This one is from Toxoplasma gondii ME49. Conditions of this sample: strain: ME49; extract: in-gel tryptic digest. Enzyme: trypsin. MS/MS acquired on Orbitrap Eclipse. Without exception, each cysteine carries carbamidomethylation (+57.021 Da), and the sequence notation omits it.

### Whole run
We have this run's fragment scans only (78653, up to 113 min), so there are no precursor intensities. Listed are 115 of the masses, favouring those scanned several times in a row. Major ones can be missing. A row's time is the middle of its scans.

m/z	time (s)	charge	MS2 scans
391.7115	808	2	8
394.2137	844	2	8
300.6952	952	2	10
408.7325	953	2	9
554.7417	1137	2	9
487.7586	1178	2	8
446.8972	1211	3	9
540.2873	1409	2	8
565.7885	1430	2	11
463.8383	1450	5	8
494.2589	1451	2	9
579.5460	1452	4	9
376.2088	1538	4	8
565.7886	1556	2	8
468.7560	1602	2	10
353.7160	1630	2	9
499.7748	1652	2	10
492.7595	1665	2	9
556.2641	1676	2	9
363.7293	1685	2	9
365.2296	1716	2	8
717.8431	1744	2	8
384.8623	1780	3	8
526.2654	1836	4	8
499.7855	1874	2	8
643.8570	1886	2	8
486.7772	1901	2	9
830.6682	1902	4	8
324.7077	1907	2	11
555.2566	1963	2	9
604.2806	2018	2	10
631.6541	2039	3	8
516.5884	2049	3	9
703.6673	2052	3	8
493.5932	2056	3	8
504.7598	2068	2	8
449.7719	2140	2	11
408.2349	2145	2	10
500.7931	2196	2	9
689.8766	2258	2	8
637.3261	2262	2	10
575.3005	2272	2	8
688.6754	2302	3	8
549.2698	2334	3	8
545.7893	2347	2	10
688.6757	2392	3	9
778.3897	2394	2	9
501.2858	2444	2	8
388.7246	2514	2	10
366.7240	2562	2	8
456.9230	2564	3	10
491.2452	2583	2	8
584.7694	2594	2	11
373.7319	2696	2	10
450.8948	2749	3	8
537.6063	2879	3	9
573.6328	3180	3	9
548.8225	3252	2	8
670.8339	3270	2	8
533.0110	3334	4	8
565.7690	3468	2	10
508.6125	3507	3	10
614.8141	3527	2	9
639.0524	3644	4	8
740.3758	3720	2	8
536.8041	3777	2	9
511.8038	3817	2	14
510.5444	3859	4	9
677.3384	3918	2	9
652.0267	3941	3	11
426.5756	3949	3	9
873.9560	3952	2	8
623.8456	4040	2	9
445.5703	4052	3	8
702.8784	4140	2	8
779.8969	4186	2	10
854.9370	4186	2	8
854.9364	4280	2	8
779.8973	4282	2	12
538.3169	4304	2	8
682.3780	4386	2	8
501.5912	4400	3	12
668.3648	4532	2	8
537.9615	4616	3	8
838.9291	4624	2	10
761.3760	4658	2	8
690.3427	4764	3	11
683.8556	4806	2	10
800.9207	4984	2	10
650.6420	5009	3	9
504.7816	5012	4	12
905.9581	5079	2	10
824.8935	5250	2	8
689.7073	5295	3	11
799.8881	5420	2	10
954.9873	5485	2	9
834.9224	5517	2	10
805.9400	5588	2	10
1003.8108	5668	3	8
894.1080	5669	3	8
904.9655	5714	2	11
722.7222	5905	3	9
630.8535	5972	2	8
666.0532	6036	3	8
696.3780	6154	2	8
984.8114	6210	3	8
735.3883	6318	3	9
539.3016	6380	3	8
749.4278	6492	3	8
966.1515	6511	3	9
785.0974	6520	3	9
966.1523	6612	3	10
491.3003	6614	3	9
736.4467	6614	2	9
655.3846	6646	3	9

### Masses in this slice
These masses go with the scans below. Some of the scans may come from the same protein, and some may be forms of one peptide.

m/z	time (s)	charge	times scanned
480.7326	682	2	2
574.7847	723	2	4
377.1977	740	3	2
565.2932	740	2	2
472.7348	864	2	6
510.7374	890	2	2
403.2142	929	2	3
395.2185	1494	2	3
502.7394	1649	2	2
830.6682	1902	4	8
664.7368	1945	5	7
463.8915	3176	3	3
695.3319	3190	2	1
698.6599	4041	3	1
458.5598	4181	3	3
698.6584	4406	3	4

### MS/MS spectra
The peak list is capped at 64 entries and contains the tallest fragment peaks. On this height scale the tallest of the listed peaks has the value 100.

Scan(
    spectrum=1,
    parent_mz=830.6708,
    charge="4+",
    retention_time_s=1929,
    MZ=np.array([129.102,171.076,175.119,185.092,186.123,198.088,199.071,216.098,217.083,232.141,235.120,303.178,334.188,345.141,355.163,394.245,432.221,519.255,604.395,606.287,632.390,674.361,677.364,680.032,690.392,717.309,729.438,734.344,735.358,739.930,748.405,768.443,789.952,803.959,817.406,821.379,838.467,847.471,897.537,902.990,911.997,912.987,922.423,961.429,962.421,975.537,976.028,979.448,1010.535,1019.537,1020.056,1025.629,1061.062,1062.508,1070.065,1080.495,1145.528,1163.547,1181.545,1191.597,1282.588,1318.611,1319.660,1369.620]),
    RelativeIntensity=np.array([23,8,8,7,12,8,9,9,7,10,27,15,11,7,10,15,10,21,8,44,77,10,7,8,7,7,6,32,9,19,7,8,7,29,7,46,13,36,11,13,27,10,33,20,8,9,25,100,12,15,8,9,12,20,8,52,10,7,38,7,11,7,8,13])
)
Top hit: LGKPHVPPAKPADAVGASEQSTTTGTSQSSEAGR
Reliability: secure, 99%
Other possibilities: none
From: Serine aminopeptidase S33 domain-containing protein (TGME49_286580, S8F5C0)
Identified fragments: [(175.119, "y1"), (186.123, "internal-GK"), (198.088, "internal-QS-H2O"), (199.071, "internal-SE-H2O"), (216.098, "internal-QS"), (217.083, "internal-SE"), (232.141, "y2"), (235.120, "internal-PH"), (303.178, "y3"), (334.188, "internal-PHV"), (345.141, "internal-SEQ"), (355.163, "internal-PADA"), (394.245, "internal-PPAK"), (432.221, "y4"), (519.255, "y5"), (604.395, "a6"), (606.287, "y6"), (632.390, "b6"), (680.032, "b21(3+)"), (690.392, "b14(2+)"), (729.438, "b7"), (734.344, "y7"), (739.930, "b15(2+)"), (768.443, "b16(2+)"), (803.959, "b17(2+)"), (821.379, "y8"), (838.467, "b18-H2O(2+)"), (847.471, "b18(2+)"), (897.537, "b9"), (902.990, "b19-H2O(2+)"), (911.997, "b19(2+)"), (922.423, "y9"), (961.429, "y10-H2O"), (962.421, "y10-NH3"), (976.028, "b20(2+)"), (979.448, "y10"), (1010.535, "b21-H2O(2+)"), (1019.537, "b21(2+)"), (1025.629, "b10"), (1061.062, "b22-H2O(2+)"), (1070.065, "b22(2+)"), (1080.495, "y11"), (1181.545, "y12"), (1282.588, "y13"), (1369.620, "y14")]

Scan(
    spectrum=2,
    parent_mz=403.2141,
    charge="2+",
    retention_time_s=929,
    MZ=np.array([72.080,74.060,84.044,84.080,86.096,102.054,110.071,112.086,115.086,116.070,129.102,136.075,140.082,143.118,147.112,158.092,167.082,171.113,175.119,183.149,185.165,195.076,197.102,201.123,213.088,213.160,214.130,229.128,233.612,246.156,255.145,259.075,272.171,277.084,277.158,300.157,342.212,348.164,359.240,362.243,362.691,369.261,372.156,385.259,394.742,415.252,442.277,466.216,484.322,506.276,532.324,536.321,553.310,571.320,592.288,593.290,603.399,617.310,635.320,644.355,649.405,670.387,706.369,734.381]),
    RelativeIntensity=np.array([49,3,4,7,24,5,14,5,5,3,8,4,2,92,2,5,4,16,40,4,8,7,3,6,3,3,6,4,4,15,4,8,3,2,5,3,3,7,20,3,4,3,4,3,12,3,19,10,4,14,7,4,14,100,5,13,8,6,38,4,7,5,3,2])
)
Top hit: AVEM(ox)LAR
Reliability: secure, 99%
Other possibilities: none
From: Serine aminopeptidase S33 domain-containing protein (TGME49_286580, S8F5C0)
Identified fragments: [(72.080, "imm. V"), (84.044, "imm. E-H2O"), (86.096, "imm. L/I"), (102.054, "imm. E"), (112.086, "imm. R-NH3"), (143.118, "a2"), (158.092, "y1-NH3"), (171.113, "b2"), (175.119, "y1"), (229.128, "y2-NH3"), (246.156, "y2"), (259.075, "internal-EM(ox)-H2O"), (277.084, "internal-EM(ox)"), (300.157, "b3"), (342.212, "y3-NH3"), (359.240, "y3"), (442.277, "y4-CH4SO"), (506.276, "y4"), (571.320, "y5-CH4SO"), (617.310, "y5-H2O"), (635.320, "y5"), (670.387, "y6-CH4SO"), (734.381, "y6")]

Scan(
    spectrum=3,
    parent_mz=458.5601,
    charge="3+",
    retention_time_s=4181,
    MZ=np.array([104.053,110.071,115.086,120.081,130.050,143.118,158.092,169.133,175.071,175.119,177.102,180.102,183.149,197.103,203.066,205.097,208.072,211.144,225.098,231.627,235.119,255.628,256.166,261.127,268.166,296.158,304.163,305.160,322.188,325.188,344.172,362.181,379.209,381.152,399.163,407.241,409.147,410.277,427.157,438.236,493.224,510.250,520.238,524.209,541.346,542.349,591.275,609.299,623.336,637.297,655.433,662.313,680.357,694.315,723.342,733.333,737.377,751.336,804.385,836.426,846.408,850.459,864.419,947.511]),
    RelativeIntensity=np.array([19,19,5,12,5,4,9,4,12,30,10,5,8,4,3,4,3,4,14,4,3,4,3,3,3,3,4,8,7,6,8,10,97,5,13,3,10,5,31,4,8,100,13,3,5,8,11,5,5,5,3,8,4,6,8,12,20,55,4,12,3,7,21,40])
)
Top hit: DSSHPLGGLMGFR
Reliability: secure, 99%
Other possibilities: none
From: Serine aminopeptidase S33 domain-containing protein (TGME49_286580, S8F5C0)
Identified fragments: [(104.053, "imm. M"), (110.071, "imm. H"), (120.081, "imm. F"), (158.092, "y1-NH3"), (175.071, "a2"), (175.119, "y1"), (177.102, "internal-GF-CO"), (183.149, "internal-PL-CO"), (197.103, "internal-SH-CO"), (203.066, "b2"), (205.097, "internal-GF"), (211.144, "internal-PL"), (225.098, "internal-SH"), (235.119, "internal-HP"), (255.628, "y4(2+)"), (268.166, "internal-PLG"), (305.160, "y2-NH3"), (322.188, "y2"), (325.188, "internal-PLGG"), (362.181, "y3-NH3"), (379.209, "y3"), (399.163, "a4"), (409.147, "b4-H2O"), (427.157, "b4"), (493.224, "y4-NH3"), (510.250, "y4"), (524.209, "b5"), (591.275, "b12-H2O(2+)"), (609.299, "a6"), (623.336, "y5"), (637.297, "b6"), (680.357, "y6"), (694.315, "b7"), (723.342, "a8"), (733.333, "b8-H2O"), (737.377, "y7"), (751.336, "b8"), (836.426, "a9"), (846.408, "b9-H2O"), (850.459, "y8"), (864.419, "b9"), (947.511, "y9")]

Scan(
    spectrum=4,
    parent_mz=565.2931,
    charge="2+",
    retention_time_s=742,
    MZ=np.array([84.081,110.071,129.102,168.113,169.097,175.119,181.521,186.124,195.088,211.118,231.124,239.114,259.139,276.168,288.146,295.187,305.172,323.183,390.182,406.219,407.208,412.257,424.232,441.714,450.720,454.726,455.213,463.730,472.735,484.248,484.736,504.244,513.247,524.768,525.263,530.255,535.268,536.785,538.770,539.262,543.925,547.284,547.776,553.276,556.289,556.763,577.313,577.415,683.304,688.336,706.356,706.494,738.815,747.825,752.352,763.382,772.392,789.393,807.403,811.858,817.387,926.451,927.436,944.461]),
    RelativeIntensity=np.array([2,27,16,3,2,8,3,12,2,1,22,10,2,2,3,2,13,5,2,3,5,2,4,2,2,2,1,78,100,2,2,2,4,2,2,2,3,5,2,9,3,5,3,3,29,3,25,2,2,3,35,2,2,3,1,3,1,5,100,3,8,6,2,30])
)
Top hit: GKHTEGIMTR
Reliability: secure, 99%
Other possibilities: none
From: Serine aminopeptidase S33 domain-containing protein (TGME49_286580, S8F5C0)
Identified fragments: [(84.081, "imm. K-NH3"), (110.071, "imm. H"), (168.113, "b2-H2O"), (169.097, "b2-NH3"), (175.119, "y1"), (186.124, "b2"), (211.118, "internal-HT-CO"), (239.114, "internal-HT"), (259.139, "y2-NH3"), (276.168, "y2"), (295.187, "a3"), (305.172, "b3-H2O"), (323.183, "b3"), (390.182, "y3-NH3"), (406.219, "b4-H2O"), (407.208, "y3"), (424.232, "b4"), (463.730, "y8-H2O(2+)"), (472.735, "y8(2+)"), (535.268, "b5-H2O"), (536.785, "y9(2+)"), (553.276, "b5"), (556.289, "precursor-H2O(2+)"), (577.313, "y5"), (706.356, "y6"), (789.393, "y7-H2O"), (807.403, "y7"), (926.451, "y8-H2O"), (927.436, "y8-NH3"), (944.461, "y8")]

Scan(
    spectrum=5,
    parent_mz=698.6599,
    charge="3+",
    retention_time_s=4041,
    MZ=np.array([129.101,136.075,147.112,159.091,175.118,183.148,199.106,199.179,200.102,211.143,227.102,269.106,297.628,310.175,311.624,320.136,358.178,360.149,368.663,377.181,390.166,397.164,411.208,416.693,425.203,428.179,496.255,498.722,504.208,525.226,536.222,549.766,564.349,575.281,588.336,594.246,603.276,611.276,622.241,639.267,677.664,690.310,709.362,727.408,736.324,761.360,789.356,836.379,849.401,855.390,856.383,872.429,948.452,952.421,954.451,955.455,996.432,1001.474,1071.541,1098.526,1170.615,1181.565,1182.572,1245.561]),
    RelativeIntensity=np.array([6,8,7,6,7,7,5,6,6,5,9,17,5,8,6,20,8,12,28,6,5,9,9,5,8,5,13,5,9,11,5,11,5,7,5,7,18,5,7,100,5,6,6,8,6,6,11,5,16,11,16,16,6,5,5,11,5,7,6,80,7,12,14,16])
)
Top hit: MHQQNPLM(ox)PEYNVWYK
Reliability: secure, 99%
Other possibilities: none
From: Serine aminopeptidase S33 domain-containing protein (TGME49_286580, S8F5C0)
Identified fragments: [(129.101, "y1-H2O"), (136.075, "imm. Y"), (147.112, "y1"), (159.091, "imm. W"), (183.148, "internal-PL-CO"), (199.106, "internal-PE-CO"), (211.143, "internal-PL"), (227.102, "internal-PE"), (269.106, "b2"), (310.175, "y2"), (311.624, "b5-NH3(2+)"), (320.136, "b5(2+)"), (358.178, "internal-PLM(ox)"), (360.149, "b6-NH3(2+)"), (368.663, "b6(2+)"), (377.181, "internal-YNV"), (390.166, "internal-PEY"), (397.164, "b3"), (416.693, "b7-NH3(2+)"), (425.203, "b7(2+)"), (496.255, "y3"), (498.722, "b8(2+)"), (504.208, "internal-PEYN"), (525.226, "b4"), (549.766, "y8(2+)"), (603.276, "internal-PEYNV"), (622.241, "b5-NH3"), (639.267, "b5"), (709.362, "y5"), (736.324, "b6"), (789.356, "internal-PEYNVW"), (849.401, "b7"), (872.429, "y6"), (996.432, "b8"), (1001.474, "y7"), (1098.526, "y8"), (1181.565, "y9-CH4SO"), (1182.572, "y9-CH4SO isotope"), (1245.561, "y9")]

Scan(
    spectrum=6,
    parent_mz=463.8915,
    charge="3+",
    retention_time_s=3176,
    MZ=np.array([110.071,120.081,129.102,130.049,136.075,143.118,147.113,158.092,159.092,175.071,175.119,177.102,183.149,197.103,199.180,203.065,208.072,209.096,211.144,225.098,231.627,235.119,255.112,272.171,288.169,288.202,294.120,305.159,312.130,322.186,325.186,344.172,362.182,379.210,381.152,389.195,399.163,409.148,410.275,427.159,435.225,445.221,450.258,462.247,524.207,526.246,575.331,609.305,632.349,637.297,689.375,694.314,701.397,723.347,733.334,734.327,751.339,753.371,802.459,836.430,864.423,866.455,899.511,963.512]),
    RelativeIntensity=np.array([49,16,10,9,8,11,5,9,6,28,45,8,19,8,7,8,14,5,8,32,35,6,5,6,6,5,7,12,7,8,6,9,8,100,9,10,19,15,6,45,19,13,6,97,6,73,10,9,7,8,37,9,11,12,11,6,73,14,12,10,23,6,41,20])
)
Compared with scan 3, the neutral mass is about 15.99 Da heavier. Recurring here: scan 3's b5, b6, b7, b8, b9, y1, y2 and y3. Moved by the same mass: scan 3's y4 to 526.246, y7 to 753.371, y8 to 866.455, y9 to 963.512.
Top hit: DSSHPLGGLM(ox)GFR
Reliability: secure, 99%
Other possibilities: none
From: Serine aminopeptidase S33 domain-containing protein (TGME49_286580, S8F5C0)
Identified fragments: [(110.071, "imm. H"), (120.081, "imm. F"), (158.092, "y1-NH3"), (175.071, "a2"), (175.119, "y1"), (183.149, "internal-PL-CO"), (197.103, "internal-SH-CO"), (203.065, "b2"), (211.144, "internal-PL"), (225.098, "internal-SH"), (235.119, "internal-HP"), (255.112, "y4-NH3(2+)"), (294.120, "internal-SSH-H2O"), (305.159, "y2-NH3"), (312.130, "internal-SSH"), (322.186, "y2"), (325.186, "internal-PLGG"), (362.182, "y3-NH3"), (379.210, "y3"), (399.163, "a4"), (409.148, "b4-H2O"), (427.159, "b4"), (462.247, "y4-CH4SO"), (524.207, "b5"), (526.246, "y4"), (575.331, "y5-CH4SO"), (632.349, "y6-CH4SO"), (637.297, "b6"), (689.375, "y7-CH4SO"), (694.314, "b7"), (723.347, "a8"), (733.334, "b8-H2O"), (751.339, "b8"), (753.371, "y7"), (802.459, "y8-CH4SO"), (836.430, "a9"), (864.423, "b9"), (866.455, "y8"), (899.511, "y9-CH4SO"), (963.512, "y9")]

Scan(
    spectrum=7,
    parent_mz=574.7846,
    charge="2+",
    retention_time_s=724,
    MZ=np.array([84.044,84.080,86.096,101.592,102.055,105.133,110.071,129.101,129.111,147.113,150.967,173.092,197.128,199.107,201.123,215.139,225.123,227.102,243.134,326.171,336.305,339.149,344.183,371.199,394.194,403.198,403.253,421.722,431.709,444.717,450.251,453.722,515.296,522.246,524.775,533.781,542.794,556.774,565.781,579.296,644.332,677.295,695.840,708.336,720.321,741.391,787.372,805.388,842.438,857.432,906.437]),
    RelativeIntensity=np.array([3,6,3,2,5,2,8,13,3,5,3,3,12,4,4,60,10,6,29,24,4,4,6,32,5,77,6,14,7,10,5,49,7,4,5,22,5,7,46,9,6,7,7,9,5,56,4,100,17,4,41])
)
Top hit: EITPEEM(ox)RK
Reliability: secure, 99%
Other possibilities: none
From: Serine aminopeptidase S33 domain-containing protein (TGME49_286580, S8F5C0)
Identified fragments: [(84.044, "imm. E-H2O"), (84.080, "imm. K-NH3"), (86.096, "imm. L/I"), (102.055, "a1"), (129.101, "y1-H2O"), (147.113, "y1"), (199.107, "internal-TP"), (215.139, "a2"), (225.123, "b2-H2O"), (227.102, "internal-PE"), (243.134, "b2"), (326.171, "b3-H2O"), (344.183, "b3"), (371.199, "y6-CH4SO(2+)"), (394.194, "y6-H2O(2+)"), (403.198, "y6(2+)"), (421.722, "y7-CH4SO(2+)"), (444.717, "y7-H2O(2+)"), (450.251, "y3"), (453.722, "y7(2+)"), (515.296, "y4-CH4SO"), (565.781, "precursor-H2O(2+)"), (579.296, "y4"), (644.332, "y5-CH4SO"), (708.336, "y5"), (741.391, "y6-CH4SO"), (787.372, "y6-H2O"), (805.388, "y6"), (842.438, "y7-CH4SO"), (906.437, "y7")]

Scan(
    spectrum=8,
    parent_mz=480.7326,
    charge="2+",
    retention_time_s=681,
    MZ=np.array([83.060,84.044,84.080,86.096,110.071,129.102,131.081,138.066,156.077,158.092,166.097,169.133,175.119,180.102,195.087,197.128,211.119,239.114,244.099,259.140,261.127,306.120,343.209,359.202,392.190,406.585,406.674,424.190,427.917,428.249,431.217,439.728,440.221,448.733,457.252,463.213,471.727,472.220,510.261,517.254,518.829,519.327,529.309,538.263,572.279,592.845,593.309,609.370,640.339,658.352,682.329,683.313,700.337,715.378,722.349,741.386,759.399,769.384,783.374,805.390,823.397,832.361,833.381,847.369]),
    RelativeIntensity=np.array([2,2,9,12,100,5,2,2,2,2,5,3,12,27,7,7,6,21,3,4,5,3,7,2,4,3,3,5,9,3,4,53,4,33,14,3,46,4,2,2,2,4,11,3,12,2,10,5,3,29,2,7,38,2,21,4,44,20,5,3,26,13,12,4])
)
Top hit: HTEGIM(ox)TR
Reliability: probable, 90%
Other possibilities: none
From: Serine aminopeptidase S33 domain-containing protein (TGME49_286580, S8F5C0)
Identified fragments: [(84.044, "imm. E-H2O"), (86.096, "imm. L/I"), (110.071, "imm. H"), (158.092, "y1-NH3"), (175.119, "y1"), (211.119, "a2"), (239.114, "b2"), (259.140, "y2-NH3"), (359.202, "y3-CH4SO"), (448.733, "precursor-CH4SO(2+)"), (471.727, "precursor-H2O(2+)"), (472.220, "precursor-NH3(2+)"), (529.309, "y5-CH4SO"), (538.263, "b5"), (593.309, "y5"), (658.352, "y6-CH4SO"), (722.349, "y6"), (759.399, "y7-CH4SO"), (805.390, "y7-H2O"), (823.397, "y7")]
Likely interfering peptide: LM(ox)QDNPAR (2+, m/z 480.73): b2 261.127, y3 343.209, y4 457.252, y5 572.279, y6 700.337, y7 847.369

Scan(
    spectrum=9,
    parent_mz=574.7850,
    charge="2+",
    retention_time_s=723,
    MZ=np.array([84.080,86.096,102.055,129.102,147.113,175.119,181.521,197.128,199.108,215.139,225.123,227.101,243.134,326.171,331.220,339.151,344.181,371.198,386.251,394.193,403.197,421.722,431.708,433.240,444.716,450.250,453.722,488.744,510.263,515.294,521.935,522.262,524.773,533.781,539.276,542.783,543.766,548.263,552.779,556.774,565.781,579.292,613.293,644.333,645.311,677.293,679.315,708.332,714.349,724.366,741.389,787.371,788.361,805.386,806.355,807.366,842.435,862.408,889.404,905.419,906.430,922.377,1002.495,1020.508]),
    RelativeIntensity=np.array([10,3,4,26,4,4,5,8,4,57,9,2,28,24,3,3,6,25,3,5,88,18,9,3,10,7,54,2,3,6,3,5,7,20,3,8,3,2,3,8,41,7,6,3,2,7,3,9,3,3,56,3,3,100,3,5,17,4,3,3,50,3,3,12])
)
The same precursor as scan 7 and at about the same time. Shared peaks include scan 7's y1, y3, y4, y5, y6, y6(2+), y7 and y7(2+).
Top hit: EITPEEM(ox)RK
Reliability: secure, 99%
Other possibilities: none
From: Serine aminopeptidase S33 domain-containing protein (TGME49_286580, S8F5C0)
Identified fragments: [(84.080, "imm. K-NH3"), (86.096, "imm. L/I"), (102.055, "a1"), (129.102, "y1-H2O"), (147.113, "y1"), (199.108, "internal-TP"), (215.139, "a2"), (225.123, "b2-H2O"), (227.101, "internal-PE"), (243.134, "b2"), (326.171, "b3-H2O"), (344.181, "b3"), (371.198, "y6-CH4SO(2+)"), (386.251, "y3-CH4SO"), (394.193, "y6-H2O(2+)"), (403.197, "y6(2+)"), (421.722, "y7-CH4SO(2+)"), (444.716, "y7-H2O(2+)"), (450.250, "y3"), (453.722, "y7(2+)"), (510.263, "y8(2+)"), (515.294, "y4-CH4SO"), (542.783, "precursor-CH4SO(2+)"), (565.781, "precursor-H2O(2+)"), (579.292, "y4"), (644.333, "y5-CH4SO"), (708.332, "y5"), (741.389, "y6-CH4SO"), (787.371, "y6-H2O"), (788.361, "y6-NH3"), (805.386, "y6"), (842.435, "y7-CH4SO"), (889.404, "y7-NH3"), (906.430, "y7"), (1002.495, "y8-NH3")]
Likely interfering peptide: KIVEEDTNAK (2+, m/z 573.80): y4 433.240, y5 548.263, y7 806.355, y8 905.419

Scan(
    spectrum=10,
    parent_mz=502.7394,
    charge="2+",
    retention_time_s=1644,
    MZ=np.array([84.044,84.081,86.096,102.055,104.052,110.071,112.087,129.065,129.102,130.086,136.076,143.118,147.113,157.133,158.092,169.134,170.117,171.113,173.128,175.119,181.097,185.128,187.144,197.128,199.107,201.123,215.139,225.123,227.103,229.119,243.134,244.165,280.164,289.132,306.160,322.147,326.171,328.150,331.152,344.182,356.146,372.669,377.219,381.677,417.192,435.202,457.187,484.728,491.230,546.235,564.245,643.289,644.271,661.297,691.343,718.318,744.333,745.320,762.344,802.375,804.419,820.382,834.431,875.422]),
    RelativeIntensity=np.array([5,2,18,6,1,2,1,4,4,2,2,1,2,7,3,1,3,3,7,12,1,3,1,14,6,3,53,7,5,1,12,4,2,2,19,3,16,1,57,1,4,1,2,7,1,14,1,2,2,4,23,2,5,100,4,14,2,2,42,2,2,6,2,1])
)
Compared with scan 7, this peptide measures about 144.09 Da lighter. Recurring here: scan 7's b2 and b3. Shifted by that mass, divided by the ion's charge: scan 7's y3 to 306.160 (y2 here), y4 to 435.202 (y3 here), y5 to 564.245 (y4 here), y6 to 661.297 (y5 here), y6(2+) to 331.152 (y5(2+) here).
Top hit: EITPEEMR
Reliability: secure, 99%
Other possibilities: none
From: Serine aminopeptidase S33 domain-containing protein (TGME49_286580, S8F5C0)
Identified fragments: [(84.044, "imm. E-H2O"), (86.096, "imm. L/I"), (102.055, "a1"), (104.052, "imm. M"), (112.087, "imm. R-NH3"), (158.092, "y1-NH3"), (171.113, "internal-TP-CO"), (175.119, "y1"), (181.097, "internal-TP-H2O"), (199.107, "internal-TP"), (215.139, "a2"), (225.123, "b2-H2O"), (227.103, "internal-PE"), (243.134, "b2"), (289.132, "y2-NH3"), (306.160, "y2"), (322.147, "y5-H2O(2+)"), (326.171, "b3-H2O"), (328.150, "internal-TPE"), (331.152, "y5(2+)"), (344.182, "b3"), (356.146, "internal-PEE"), (372.669, "y6-H2O(2+)"), (381.677, "y6(2+)"), (417.192, "y3-H2O"), (435.202, "y3"), (546.235, "y4-H2O"), (564.245, "y4"), (643.289, "y5-H2O"), (644.271, "y5-NH3"), (661.297, "y5"), (744.333, "y6-H2O"), (745.320, "y6-NH3"), (762.344, "y6"), (875.422, "y7")]

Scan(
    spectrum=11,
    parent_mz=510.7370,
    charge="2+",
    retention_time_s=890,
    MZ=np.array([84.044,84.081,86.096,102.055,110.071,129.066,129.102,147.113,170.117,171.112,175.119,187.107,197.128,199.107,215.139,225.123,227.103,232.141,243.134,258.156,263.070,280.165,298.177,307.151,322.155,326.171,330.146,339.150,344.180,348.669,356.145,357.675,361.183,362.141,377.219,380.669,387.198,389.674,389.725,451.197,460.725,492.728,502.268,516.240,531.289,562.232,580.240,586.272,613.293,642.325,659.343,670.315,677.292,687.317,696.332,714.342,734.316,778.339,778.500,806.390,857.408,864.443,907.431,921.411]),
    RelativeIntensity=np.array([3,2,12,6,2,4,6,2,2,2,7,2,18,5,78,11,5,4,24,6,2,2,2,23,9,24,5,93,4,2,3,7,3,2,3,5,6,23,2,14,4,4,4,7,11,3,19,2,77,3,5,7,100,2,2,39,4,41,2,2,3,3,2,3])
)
Against scan 10, the neutral mass is about 16.00 Da heavier. Shared peaks include scan 10's b2, b3 and y1. Moved by the same mass, divided by the ion's charge: that scan's y2 to 322.155, y3 to 451.197, y4 to 580.240, y5 to 677.292, y5(2+) to 339.150.
Top hit: EITPEEM(ox)R
Reliability: secure, 99%
Other possibilities: none
From: Serine aminopeptidase S33 domain-containing protein (TGME49_286580, S8F5C0)
Identified fragments: [(84.044, "imm. E-H2O"), (86.096, "imm. L/I"), (102.055, "a1"), (171.112, "internal-TP-CO"), (175.119, "y1"), (199.107, "internal-TP"), (215.139, "a2"), (225.123, "b2-H2O"), (227.103, "internal-PE"), (243.134, "b2"), (258.156, "y2-CH4SO"), (307.151, "y5-CH4SO(2+)"), (322.155, "y2"), (326.171, "b3-H2O"), (330.146, "y5-H2O(2+)"), (339.150, "y5(2+)"), (344.180, "b3"), (356.145, "internal-PEE"), (357.675, "y6-CH4SO(2+)"), (380.669, "y6-H2O(2+)"), (387.198, "y3-CH4SO"), (389.674, "y6(2+)"), (451.197, "y3"), (516.240, "y4-CH4SO"), (562.232, "y4-H2O"), (580.240, "y4"), (613.293, "y5-CH4SO"), (677.292, "y5"), (714.342, "y6-CH4SO"), (778.339, "y6")]
Likely interfering peptide: VDM(ox)QGIEGR (2+, m/z 510.74): y2 232.141, y3 361.183, b3 362.141, y5 531.289, y6 659.343, y8 921.411

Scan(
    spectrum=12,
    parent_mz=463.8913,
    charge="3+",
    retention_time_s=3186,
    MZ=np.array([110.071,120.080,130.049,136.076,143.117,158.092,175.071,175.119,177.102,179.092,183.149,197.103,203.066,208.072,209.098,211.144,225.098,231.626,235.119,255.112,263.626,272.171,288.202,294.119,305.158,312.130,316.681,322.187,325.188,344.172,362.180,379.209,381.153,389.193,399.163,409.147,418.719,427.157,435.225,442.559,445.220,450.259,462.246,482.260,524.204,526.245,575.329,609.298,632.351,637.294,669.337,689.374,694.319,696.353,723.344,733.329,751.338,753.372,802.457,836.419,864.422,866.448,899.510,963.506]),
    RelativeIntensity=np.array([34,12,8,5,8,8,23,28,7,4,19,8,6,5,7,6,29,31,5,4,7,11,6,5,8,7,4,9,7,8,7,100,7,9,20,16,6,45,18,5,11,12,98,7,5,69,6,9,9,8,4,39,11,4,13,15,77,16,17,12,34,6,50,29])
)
Same precursor as scan 6 and at about the same time. Shared peaks include that scan's b9, y1, y2, y3, y4, y7, y8 and y9.
Top hit: DSSHPLGGLM(ox)GFR
Reliability: secure, 99%
Other possibilities: none
From: Serine aminopeptidase S33 domain-containing protein (TGME49_286580, S8F5C0)
Identified fragments: [(110.071, "imm. H"), (120.080, "imm. F"), (158.092, "y1-NH3"), (175.071, "a2"), (175.119, "y1"), (183.149, "internal-PL-CO"), (197.103, "internal-SH-CO"), (203.066, "b2"), (211.144, "internal-PL"), (225.098, "internal-SH"), (231.626, "y4-CH4SO(2+)"), (235.119, "internal-HP"), (255.112, "y4-NH3(2+)"), (263.626, "y4(2+)"), (294.119, "internal-SSH-H2O"), (305.158, "y2-NH3"), (312.130, "internal-SSH"), (322.187, "y2"), (325.188, "internal-PLGG"), (362.180, "y3-NH3"), (379.209, "y3"), (399.163, "a4"), (409.147, "b4-H2O"), (427.157, "b4"), (442.559, "precursor-CH4SO(3+)"), (450.259, "y9-CH4SO(2+)"), (462.246, "y4-CH4SO"), (482.260, "y9(2+)"), (524.204, "b5"), (526.245, "y4"), (575.329, "y5-CH4SO"), (609.298, "a6"), (632.351, "y6-CH4SO"), (637.294, "b6"), (689.374, "y7-CH4SO"), (694.319, "b7"), (696.353, "y6"), (723.344, "a8"), (733.329, "b8-H2O"), (751.338, "b8"), (753.372, "y7"), (802.457, "y8-CH4SO"), (864.422, "b9"), (866.448, "y8"), (899.510, "y9-CH4SO"), (963.506, "y9")]

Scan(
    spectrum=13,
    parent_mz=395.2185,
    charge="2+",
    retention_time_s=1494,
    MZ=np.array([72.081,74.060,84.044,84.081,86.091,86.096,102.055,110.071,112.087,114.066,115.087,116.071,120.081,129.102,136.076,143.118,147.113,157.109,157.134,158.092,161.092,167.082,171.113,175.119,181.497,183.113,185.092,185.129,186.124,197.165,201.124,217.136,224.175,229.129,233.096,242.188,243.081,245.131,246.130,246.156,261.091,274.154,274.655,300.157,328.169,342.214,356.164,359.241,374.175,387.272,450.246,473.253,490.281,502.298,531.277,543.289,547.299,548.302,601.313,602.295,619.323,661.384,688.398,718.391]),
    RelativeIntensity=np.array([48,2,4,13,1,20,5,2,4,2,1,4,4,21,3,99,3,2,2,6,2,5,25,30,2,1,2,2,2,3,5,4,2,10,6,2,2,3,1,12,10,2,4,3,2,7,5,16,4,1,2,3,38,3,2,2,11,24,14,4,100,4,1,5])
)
Compared with scan 2, the neutral mass is about 15.99 Da lighter. Shared peaks include scan 2's b2, b3, y1, y2 and y3. Moved by the same mass: scan 2's y4 to 490.281, y5 to 619.323, y6 to 718.391.
Top hit: AVEMLAR
Reliability: secure, 99%
Other possibilities: none
From: Serine aminopeptidase S33 domain-containing protein (TGME49_286580, S8F5C0)
Identified fragments: [(72.081, "imm. V"), (84.044, "imm. E-H2O"), (86.096, "imm. L/I"), (102.055, "imm. E"), (112.087, "imm. R-NH3"), (143.118, "a2"), (157.109, "y1-H2O"), (157.134, "internal-LA-CO"), (158.092, "y1-NH3"), (171.113, "b2"), (175.119, "y1"), (185.129, "internal-LA"), (217.136, "internal-ML-CO"), (229.129, "y2-NH3"), (233.096, "internal-EM-CO"), (243.081, "internal-EM-H2O"), (245.131, "internal-ML"), (246.156, "y2"), (261.091, "internal-EM"), (300.157, "b3"), (342.214, "y3-NH3"), (356.164, "internal-EML-H2O"), (359.241, "y3"), (374.175, "internal-EML"), (473.253, "y4-NH3"), (490.281, "y4"), (601.313, "y5-H2O"), (602.295, "y5-NH3"), (619.323, "y5"), (718.391, "y6")]

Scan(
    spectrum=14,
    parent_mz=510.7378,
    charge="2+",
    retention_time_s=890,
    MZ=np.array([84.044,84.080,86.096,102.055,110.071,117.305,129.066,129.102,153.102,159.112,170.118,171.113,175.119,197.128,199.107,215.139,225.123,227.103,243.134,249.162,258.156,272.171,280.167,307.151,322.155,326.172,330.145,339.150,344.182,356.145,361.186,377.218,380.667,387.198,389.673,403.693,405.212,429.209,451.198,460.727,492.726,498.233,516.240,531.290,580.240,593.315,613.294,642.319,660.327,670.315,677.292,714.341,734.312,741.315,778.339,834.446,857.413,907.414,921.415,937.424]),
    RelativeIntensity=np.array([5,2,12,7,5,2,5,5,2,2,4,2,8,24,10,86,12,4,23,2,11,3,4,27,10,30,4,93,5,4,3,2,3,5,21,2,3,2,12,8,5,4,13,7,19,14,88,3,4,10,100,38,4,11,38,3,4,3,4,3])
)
Same precursor as scan 11 and at about the same time. The peaks in common include that scan's y1, y2, y3, y4, y5, y5(2+), y6 and y6(2+).
Top hit: EITPEEM(ox)R
Reliability: secure, 99%
Other possibilities: none
From: Serine aminopeptidase S33 domain-containing protein (TGME49_286580, S8F5C0)
Identified fragments: [(84.044, "imm. E-H2O"), (86.096, "imm. L/I"), (102.055, "a1"), (171.113, "internal-TP-CO"), (175.119, "y1"), (199.107, "internal-TP"), (215.139, "a2"), (225.123, "b2-H2O"), (227.103, "internal-PE"), (243.134, "b2"), (258.156, "y2-CH4SO"), (307.151, "y5-CH4SO(2+)"), (322.155, "y2"), (326.172, "b3-H2O"), (330.145, "y5-H2O(2+)"), (339.150, "y5(2+)"), (344.182, "b3"), (356.145, "internal-PEE"), (380.667, "y6-H2O(2+)"), (387.198, "y3-CH4SO"), (389.673, "y6(2+)"), (451.198, "y3"), (516.240, "y4-CH4SO"), (580.240, "y4"), (613.294, "y5-CH4SO"), (677.292, "y5"), (714.341, "y6-CH4SO"), (778.339, "y6")]

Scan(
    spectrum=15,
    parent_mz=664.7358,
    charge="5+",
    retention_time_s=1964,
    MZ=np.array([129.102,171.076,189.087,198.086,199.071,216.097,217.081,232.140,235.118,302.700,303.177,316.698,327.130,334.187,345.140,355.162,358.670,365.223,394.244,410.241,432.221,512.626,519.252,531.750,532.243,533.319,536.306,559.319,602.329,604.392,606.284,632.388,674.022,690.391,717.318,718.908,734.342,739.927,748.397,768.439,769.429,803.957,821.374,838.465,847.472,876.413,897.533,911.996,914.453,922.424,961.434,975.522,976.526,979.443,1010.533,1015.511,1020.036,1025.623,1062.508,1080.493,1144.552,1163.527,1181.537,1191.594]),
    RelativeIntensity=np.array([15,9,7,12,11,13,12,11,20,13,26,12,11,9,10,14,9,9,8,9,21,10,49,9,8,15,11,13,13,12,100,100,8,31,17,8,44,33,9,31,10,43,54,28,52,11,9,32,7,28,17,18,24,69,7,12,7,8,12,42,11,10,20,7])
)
The same neutral mass as scan 1, at another charge. The peaks in common include that scan's y5, y6, y7, y8, y9, y10, y11 and y12.
Top hit: LGKPHVPPAKPADAVGASEQSTTTGTSQSSEAGR
Reliability: secure, 99%
Other possibilities: none
From: Serine aminopeptidase S33 domain-containing protein (TGME49_286580, S8F5C0)
Identified fragments: [(171.076, "internal-ST-H2O"), (189.087, "internal-ST"), (198.086, "internal-QS-H2O"), (199.071, "internal-SE-H2O"), (216.097, "internal-QS"), (217.081, "internal-SE"), (232.140, "y2"), (235.118, "internal-PH"), (303.177, "y3"), (316.698, "b6(2+)"), (327.130, "internal-SEQ-H2O"), (334.187, "internal-PHV"), (345.140, "internal-SEQ"), (355.162, "internal-PADA"), (358.670, "y7-H2O(2+)"), (365.223, "b7(2+)"), (394.244, "internal-PPAK"), (432.221, "y4"), (512.626, "b16(3+)"), (519.252, "y5"), (533.319, "b5"), (536.306, "b17(3+)"), (604.392, "a6"), (606.284, "y6"), (632.388, "b6"), (690.391, "b14(2+)"), (717.318, "y7-NH3"), (734.342, "y7"), (739.927, "b15(2+)"), (768.439, "b16(2+)"), (803.957, "b17(2+)"), (821.374, "y8"), (838.465, "b18-H2O(2+)"), (847.472, "b18(2+)"), (897.533, "b9"), (911.996, "b19(2+)"), (922.424, "y9"), (961.434, "y10-H2O"), (979.443, "y10"), (1010.533, "b21-H2O(2+)"), (1025.623, "b10"), (1080.493, "y11"), (1163.527, "y12-H2O"), (1181.537, "y12")]

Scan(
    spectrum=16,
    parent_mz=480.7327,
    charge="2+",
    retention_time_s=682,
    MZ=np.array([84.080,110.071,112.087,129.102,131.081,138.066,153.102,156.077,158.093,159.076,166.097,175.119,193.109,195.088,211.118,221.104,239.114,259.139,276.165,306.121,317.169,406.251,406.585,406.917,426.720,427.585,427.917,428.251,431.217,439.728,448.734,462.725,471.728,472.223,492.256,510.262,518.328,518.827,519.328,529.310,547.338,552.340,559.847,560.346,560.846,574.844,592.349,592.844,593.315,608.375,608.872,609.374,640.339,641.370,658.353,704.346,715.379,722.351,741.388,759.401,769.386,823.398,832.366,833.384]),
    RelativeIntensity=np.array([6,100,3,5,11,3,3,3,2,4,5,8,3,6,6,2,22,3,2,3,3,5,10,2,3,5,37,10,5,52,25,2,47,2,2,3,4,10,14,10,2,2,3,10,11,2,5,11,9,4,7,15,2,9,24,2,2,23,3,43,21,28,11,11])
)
Same precursor as scan 8 and at about the same time. Shared peaks include scan 8's b2, y1, y5, y6 and y7.
Top hit: HTEGIM(ox)TR
Reliability: secure, 99%
Other possibilities: none
From: Serine aminopeptidase S33 domain-containing protein (TGME49_286580, S8F5C0)
Identified fragments: [(110.071, "imm. H"), (112.087, "imm. R-NH3"), (158.093, "y1-NH3"), (175.119, "y1"), (211.118, "a2"), (221.104, "b2-H2O"), (239.114, "b2"), (259.139, "y2-NH3"), (276.165, "y2"), (448.734, "precursor-CH4SO(2+)"), (471.728, "precursor-H2O(2+)"), (472.223, "precursor-NH3(2+)"), (529.310, "y5-CH4SO"), (593.315, "y5"), (658.353, "y6-CH4SO"), (704.346, "y6-H2O"), (722.351, "y6"), (759.401, "y7-CH4SO"), (823.398, "y7")]

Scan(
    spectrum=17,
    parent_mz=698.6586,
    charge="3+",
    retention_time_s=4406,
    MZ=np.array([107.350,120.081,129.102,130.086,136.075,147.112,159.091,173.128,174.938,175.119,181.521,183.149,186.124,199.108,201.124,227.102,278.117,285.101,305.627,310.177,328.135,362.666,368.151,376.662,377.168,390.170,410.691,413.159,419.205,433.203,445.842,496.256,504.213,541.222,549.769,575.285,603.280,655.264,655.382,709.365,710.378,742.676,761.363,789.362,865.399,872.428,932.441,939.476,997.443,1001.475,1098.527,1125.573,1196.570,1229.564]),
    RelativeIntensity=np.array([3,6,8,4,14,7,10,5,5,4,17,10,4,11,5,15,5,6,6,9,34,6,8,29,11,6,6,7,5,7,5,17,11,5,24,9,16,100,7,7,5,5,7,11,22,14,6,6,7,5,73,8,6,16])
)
Same precursor as scan 5, but 6 min later. A modification may sit on another residue here, which would move the fragments between the two sites. The peaks in common include that scan's y1, y2, y3, y5, y6, y7, y8 and y8(2+).
Top hit: M(ox)HQQNPLMPEYNVWYK
Reliability: secure, 99%
Other possibilities: none
From: Serine aminopeptidase S33 domain-containing protein (TGME49_286580, S8F5C0)
Identified fragments: [(129.102, "y1-H2O"), (130.086, "y1-NH3"), (136.075, "imm. Y"), (147.112, "y1"), (159.091, "imm. W"), (199.108, "internal-PE-CO"), (227.102, "internal-PE"), (285.101, "b2"), (310.177, "y2"), (328.135, "b5(2+)"), (368.151, "b6-NH3(2+)"), (376.662, "b6(2+)"), (390.170, "internal-PEY"), (413.159, "b3"), (433.203, "b7(2+)"), (496.256, "y3"), (504.213, "internal-PEYN"), (541.222, "b4"), (549.769, "y8(2+)"), (603.280, "internal-PEYNV"), (655.264, "b5"), (709.365, "y5"), (789.362, "internal-PEYNVW"), (865.399, "b7"), (872.428, "y6"), (932.441, "b8-CH4SO"), (1001.475, "y7"), (1098.527, "y8"), (1229.564, "y9")]

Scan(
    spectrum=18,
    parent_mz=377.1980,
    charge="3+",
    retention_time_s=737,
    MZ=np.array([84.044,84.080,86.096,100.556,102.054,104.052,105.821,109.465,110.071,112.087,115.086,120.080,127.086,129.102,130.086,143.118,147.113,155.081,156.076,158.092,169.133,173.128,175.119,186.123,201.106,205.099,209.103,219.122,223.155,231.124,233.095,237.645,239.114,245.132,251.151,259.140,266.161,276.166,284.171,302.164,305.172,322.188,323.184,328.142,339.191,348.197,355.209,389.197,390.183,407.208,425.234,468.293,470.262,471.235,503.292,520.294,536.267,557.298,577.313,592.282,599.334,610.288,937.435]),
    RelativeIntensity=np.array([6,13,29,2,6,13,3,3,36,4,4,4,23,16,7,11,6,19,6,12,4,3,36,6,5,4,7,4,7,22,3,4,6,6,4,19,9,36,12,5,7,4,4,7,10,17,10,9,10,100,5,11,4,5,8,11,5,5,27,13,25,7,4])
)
Same neutral mass as scan 4, at another charge and at about the same time. The peaks in common include that scan's b2, b3, y1, y2, y3 and y5.
Top hit: GKHTEGIMTR
Reliability: secure, 99%
Other possibilities: none
From: Serine aminopeptidase S33 domain-containing protein (TGME49_286580, S8F5C0)
Identified fragments: [(84.044, "imm. E-H2O"), (84.080, "imm. K-NH3"), (86.096, "imm. L/I"), (102.054, "imm. E"), (104.052, "imm. M"), (110.071, "imm. H"), (112.087, "imm. R-NH3"), (158.092, "y1-NH3"), (175.119, "y1"), (186.123, "b2"), (205.099, "internal-MT-CO"), (233.095, "internal-MT"), (239.114, "internal-HT"), (245.132, "internal-IM"), (259.140, "y2-NH3"), (266.161, "internal-KH"), (276.166, "y2"), (305.172, "b3-H2O"), (323.184, "b3"), (389.197, "y3-H2O"), (390.183, "y3-NH3"), (407.208, "y3"), (520.294, "y4"), (577.313, "y5"), (592.282, "b6-H2O"), (610.288, "b6")]

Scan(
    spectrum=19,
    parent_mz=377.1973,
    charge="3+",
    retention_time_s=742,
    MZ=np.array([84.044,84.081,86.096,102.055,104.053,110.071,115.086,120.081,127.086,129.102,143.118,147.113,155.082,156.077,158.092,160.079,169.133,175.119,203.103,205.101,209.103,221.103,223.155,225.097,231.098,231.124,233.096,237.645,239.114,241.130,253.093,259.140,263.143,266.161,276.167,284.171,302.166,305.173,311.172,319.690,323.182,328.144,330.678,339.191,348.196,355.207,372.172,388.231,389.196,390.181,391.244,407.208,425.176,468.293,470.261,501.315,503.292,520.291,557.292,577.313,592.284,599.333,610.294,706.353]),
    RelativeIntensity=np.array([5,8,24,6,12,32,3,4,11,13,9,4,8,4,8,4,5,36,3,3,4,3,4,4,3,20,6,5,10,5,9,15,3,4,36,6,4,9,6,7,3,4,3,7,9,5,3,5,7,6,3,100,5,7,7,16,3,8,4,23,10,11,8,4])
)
The same neutral mass as scan 4, in a different charge state and at about the same time. The peaks in common include that scan's b3, y1, y2, y3, y5 and y6.
Top hit: GKHTEGIMTR
Reliability: secure, 98%
Other possibilities: none
From: Serine aminopeptidase S33 domain-containing protein (TGME49_286580, S8F5C0)
Identified fragments: [(84.044, "imm. E-H2O"), (84.081, "imm. K-NH3"), (86.096, "imm. L/I"), (102.055, "imm. E"), (104.053, "imm. M"), (110.071, "imm. H"), (158.092, "y1-NH3"), (175.119, "y1"), (203.103, "internal-TE-CO"), (205.101, "internal-MT-CO"), (221.103, "internal-HT-H2O"), (231.098, "internal-TE"), (233.096, "internal-MT"), (239.114, "internal-HT"), (259.140, "y2-NH3"), (266.161, "internal-KH"), (276.167, "y2"), (305.173, "b3-H2O"), (323.182, "b3"), (389.196, "y3-H2O"), (390.181, "y3-NH3"), (407.208, "y3"), (425.176, "internal-HTEG"), (520.291, "y4"), (577.313, "y5"), (592.284, "b6-H2O"), (610.294, "b6"), (706.353, "y6")]

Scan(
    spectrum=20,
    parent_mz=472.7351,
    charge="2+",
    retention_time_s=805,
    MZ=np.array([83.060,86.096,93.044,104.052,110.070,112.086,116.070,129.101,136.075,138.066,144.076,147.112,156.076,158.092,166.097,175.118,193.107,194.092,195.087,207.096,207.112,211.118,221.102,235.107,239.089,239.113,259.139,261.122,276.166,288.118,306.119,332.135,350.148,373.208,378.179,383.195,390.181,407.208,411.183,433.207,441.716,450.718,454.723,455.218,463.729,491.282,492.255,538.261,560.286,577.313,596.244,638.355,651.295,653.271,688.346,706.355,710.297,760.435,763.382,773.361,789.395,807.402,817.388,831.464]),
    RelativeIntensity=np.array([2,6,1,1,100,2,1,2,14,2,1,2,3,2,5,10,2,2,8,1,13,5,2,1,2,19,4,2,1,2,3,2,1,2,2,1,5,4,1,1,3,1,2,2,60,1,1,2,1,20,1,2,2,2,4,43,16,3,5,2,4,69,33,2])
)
Relative to scan 8, this peptide measures about 16.00 Da lighter. Recurring here: that scan's b2, b5 and y1. Moved by the same mass: scan 8's y5 to 577.313, y6 to 706.355, y7 to 807.402.
Top hit: HTEGIMTR
Reliability: secure, 99%
Other possibilities: none
From: Serine aminopeptidase S33 domain-containing protein (TGME49_286580, S8F5C0)
Identified fragments: [(86.096, "imm. L/I"), (104.052, "imm. M"), (110.070, "imm. H"), (112.086, "imm. R-NH3"), (158.092, "y1-NH3"), (175.118, "y1"), (211.118, "a2"), (221.102, "b2-H2O"), (239.113, "b2"), (259.139, "y2-NH3"), (276.166, "y2"), (288.118, "internal-TEG"), (350.148, "b3-H2O"), (390.181, "y3-NH3"), (407.208, "y3"), (463.729, "precursor-H2O(2+)"), (538.261, "b5"), (560.286, "y5-NH3"), (577.313, "y5"), (651.295, "b6-H2O"), (688.346, "y6-H2O"), (706.355, "y6"), (789.395, "y7-H2O"), (807.402, "y7")]

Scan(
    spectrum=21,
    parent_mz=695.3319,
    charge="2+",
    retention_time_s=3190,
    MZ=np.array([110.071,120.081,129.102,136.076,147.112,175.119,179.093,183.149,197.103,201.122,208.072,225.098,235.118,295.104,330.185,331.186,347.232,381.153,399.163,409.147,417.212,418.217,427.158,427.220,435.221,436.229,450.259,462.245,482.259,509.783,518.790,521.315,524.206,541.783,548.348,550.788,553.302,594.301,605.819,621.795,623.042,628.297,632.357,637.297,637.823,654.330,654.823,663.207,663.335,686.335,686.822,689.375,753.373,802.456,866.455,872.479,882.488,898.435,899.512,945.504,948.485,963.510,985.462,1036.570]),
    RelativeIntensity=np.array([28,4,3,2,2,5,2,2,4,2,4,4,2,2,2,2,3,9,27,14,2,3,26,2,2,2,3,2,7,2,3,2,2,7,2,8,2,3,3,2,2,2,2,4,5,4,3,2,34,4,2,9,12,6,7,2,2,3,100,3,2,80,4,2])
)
The same neutral mass as scan 12, in a different charge state and at about the same time. The peaks in common include scan 12's b4, b5, b6, y1, y7, y8, y9 and y9(2+).
Top hit: DSSHPLGGLM(ox)GFR
Reliability: secure, 99%
Other possibilities: none
From: Serine aminopeptidase S33 domain-containing protein (TGME49_286580, S8F5C0)
Identified fragments: [(110.071, "imm. H"), (120.081, "imm. F"), (175.119, "y1"), (197.103, "internal-SH-CO"), (225.098, "internal-SH"), (235.118, "internal-HP"), (399.163, "a4"), (409.147, "b4-H2O"), (427.158, "b4"), (450.259, "y9-CH4SO(2+)"), (462.245, "y4-CH4SO"), (482.259, "y9(2+)"), (518.790, "y10-CH4SO(2+)"), (524.206, "b5"), (550.788, "y10(2+)"), (594.301, "y11(2+)"), (605.819, "y12-CH4SO(2+)"), (632.357, "y6-CH4SO"), (637.297, "b6"), (637.823, "y12(2+)"), (663.335, "precursor-CH4SO(2+)"), (686.335, "precursor-H2O(2+)"), (686.822, "precursor-NH3(2+)"), (689.375, "y7-CH4SO"), (753.373, "y7"), (802.456, "y8-CH4SO"), (866.455, "y8"), (899.512, "y9-CH4SO"), (963.510, "y9"), (1036.570, "y10-CH4SO")]

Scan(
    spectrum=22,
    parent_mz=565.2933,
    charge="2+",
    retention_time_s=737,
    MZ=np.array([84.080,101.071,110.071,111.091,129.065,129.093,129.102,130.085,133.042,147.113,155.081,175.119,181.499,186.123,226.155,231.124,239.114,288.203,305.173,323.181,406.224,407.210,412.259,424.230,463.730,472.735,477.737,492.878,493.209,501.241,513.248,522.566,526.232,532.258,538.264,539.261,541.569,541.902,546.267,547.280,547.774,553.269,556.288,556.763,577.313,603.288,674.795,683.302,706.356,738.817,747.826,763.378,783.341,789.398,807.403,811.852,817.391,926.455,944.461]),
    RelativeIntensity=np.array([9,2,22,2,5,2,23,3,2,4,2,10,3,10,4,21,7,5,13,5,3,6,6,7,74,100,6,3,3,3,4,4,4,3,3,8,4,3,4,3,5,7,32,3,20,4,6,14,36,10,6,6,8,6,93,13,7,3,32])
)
The same neutral mass as scan 18, at another charge and at about the same time. The peaks in common include that scan's b2, b3, y1, y3 and y5.
Top hit: GKHTEGIMTR
Reliability: secure, 99%
Other possibilities: none
From: Serine aminopeptidase S33 domain-containing protein (TGME49_286580, S8F5C0)
Identified fragments: [(84.080, "imm. K-NH3"), (110.071, "imm. H"), (175.119, "y1"), (186.123, "b2"), (239.114, "internal-HT"), (305.173, "b3-H2O"), (323.181, "b3"), (406.224, "b4-H2O"), (407.210, "y3"), (424.230, "b4"), (463.730, "y8-H2O(2+)"), (472.735, "y8(2+)"), (553.269, "b5"), (556.288, "precursor-H2O(2+)"), (577.313, "y5"), (706.356, "y6"), (789.398, "y7-H2O"), (807.403, "y7"), (926.455, "y8-H2O"), (944.461, "y8")]

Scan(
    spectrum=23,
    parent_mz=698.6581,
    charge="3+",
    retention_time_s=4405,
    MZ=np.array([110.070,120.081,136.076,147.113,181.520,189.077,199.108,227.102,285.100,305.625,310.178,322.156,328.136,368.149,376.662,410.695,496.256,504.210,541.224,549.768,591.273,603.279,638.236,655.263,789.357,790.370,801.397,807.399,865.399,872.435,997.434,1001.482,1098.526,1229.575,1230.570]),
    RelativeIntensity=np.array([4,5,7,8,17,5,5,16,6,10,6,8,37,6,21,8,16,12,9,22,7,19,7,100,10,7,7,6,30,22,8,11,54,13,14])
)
The same precursor as scan 17 and at about the same time. The peaks in common include scan 17's y1, y2, y3, y6, y7, y8, y8(2+) and y9.
Top hit: M(ox)HQQNPLMPEYNVWYK
Reliability: secure, 99%
Other possibilities: none
From: Serine aminopeptidase S33 domain-containing protein (TGME49_286580, S8F5C0)
Identified fragments: [(110.070, "imm. H"), (136.076, "imm. Y"), (147.113, "y1"), (199.108, "internal-PE-CO"), (227.102, "internal-PE"), (285.100, "b2"), (310.178, "y2"), (328.136, "b5(2+)"), (368.149, "b6-NH3(2+)"), (376.662, "b6(2+)"), (496.256, "y3"), (504.210, "internal-PEYN"), (541.224, "b4"), (549.768, "y8(2+)"), (603.279, "internal-PEYNV"), (638.236, "b5-NH3"), (655.263, "b5"), (789.357, "internal-PEYNVW"), (801.397, "b7-CH4SO"), (865.399, "b7"), (872.435, "y6"), (1001.482, "y7"), (1098.526, "y8"), (1229.575, "y9"), (1230.570, "y9 isotope")]

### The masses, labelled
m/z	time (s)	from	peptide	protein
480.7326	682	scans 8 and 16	HTEGIM(ox)TR	Serine aminopeptidase S33 domain-containing protein (S8F5C0)
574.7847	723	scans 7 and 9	EITPEEM(ox)RK	Serine aminopeptidase S33 domain-containing protein (S8F5C0)
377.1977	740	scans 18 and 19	GKHTEGIMTR	Serine aminopeptidase S33 domain-containing protein (S8F5C0)
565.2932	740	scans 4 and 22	GKHTEGIMTR	Serine aminopeptidase S33 domain-containing protein (S8F5C0)
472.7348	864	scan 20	HTEGIMTR	Serine aminopeptidase S33 domain-containing protein (S8F5C0)
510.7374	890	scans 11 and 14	EITPEEM(ox)R	Serine aminopeptidase S33 domain-containing protein (S8F5C0)
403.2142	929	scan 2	AVEM(ox)LAR	Serine aminopeptidase S33 domain-containing protein (S8F5C0)
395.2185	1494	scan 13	AVEMLAR	Serine aminopeptidase S33 domain-containing protein (S8F5C0)
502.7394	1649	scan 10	EITPEEMR	Serine aminopeptidase S33 domain-containing protein (S8F5C0)
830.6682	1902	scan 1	LGKPHVPPAKPADAVGASEQSTTTGTSQSSEAGR	Serine aminopeptidase S33 domain-containing protein (S8F5C0)
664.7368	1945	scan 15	LGKPHVPPAKPADAVGASEQSTTTGTSQSSEAGR	Serine aminopeptidase S33 domain-containing protein (S8F5C0)
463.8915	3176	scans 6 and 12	DSSHPLGGLM(ox)GFR	Serine aminopeptidase S33 domain-containing protein (S8F5C0)
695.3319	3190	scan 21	DSSHPLGGLM(ox)GFR	Serine aminopeptidase S33 domain-containing protein (S8F5C0)
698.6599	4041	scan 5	MHQQNPLM(ox)PEYNVWYK	Serine aminopeptidase S33 domain-containing protein (S8F5C0)
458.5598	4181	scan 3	DSSHPLGGLMGFR	Serine aminopeptidase S33 domain-containing protein (S8F5C0)
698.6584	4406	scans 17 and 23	M(ox)HQQNPLMPEYNVWYK	Serine aminopeptidase S33 domain-containing protein (S8F5C0)

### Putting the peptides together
- Scans 1, 2, 3, 4, 5, 6, 7, 8, 9, 10, 11, 12, 13, 14, 15, 16, 17, 18, 19, 20, 21, 22 and 23: 8 peptides of Serine aminopeptidase S33 domain-containing protein (TGME49_286580, S8F5C0). These scans cover residues 213-219, 223-256, 308-316, 319-328 and 338-366 of its 955 residues.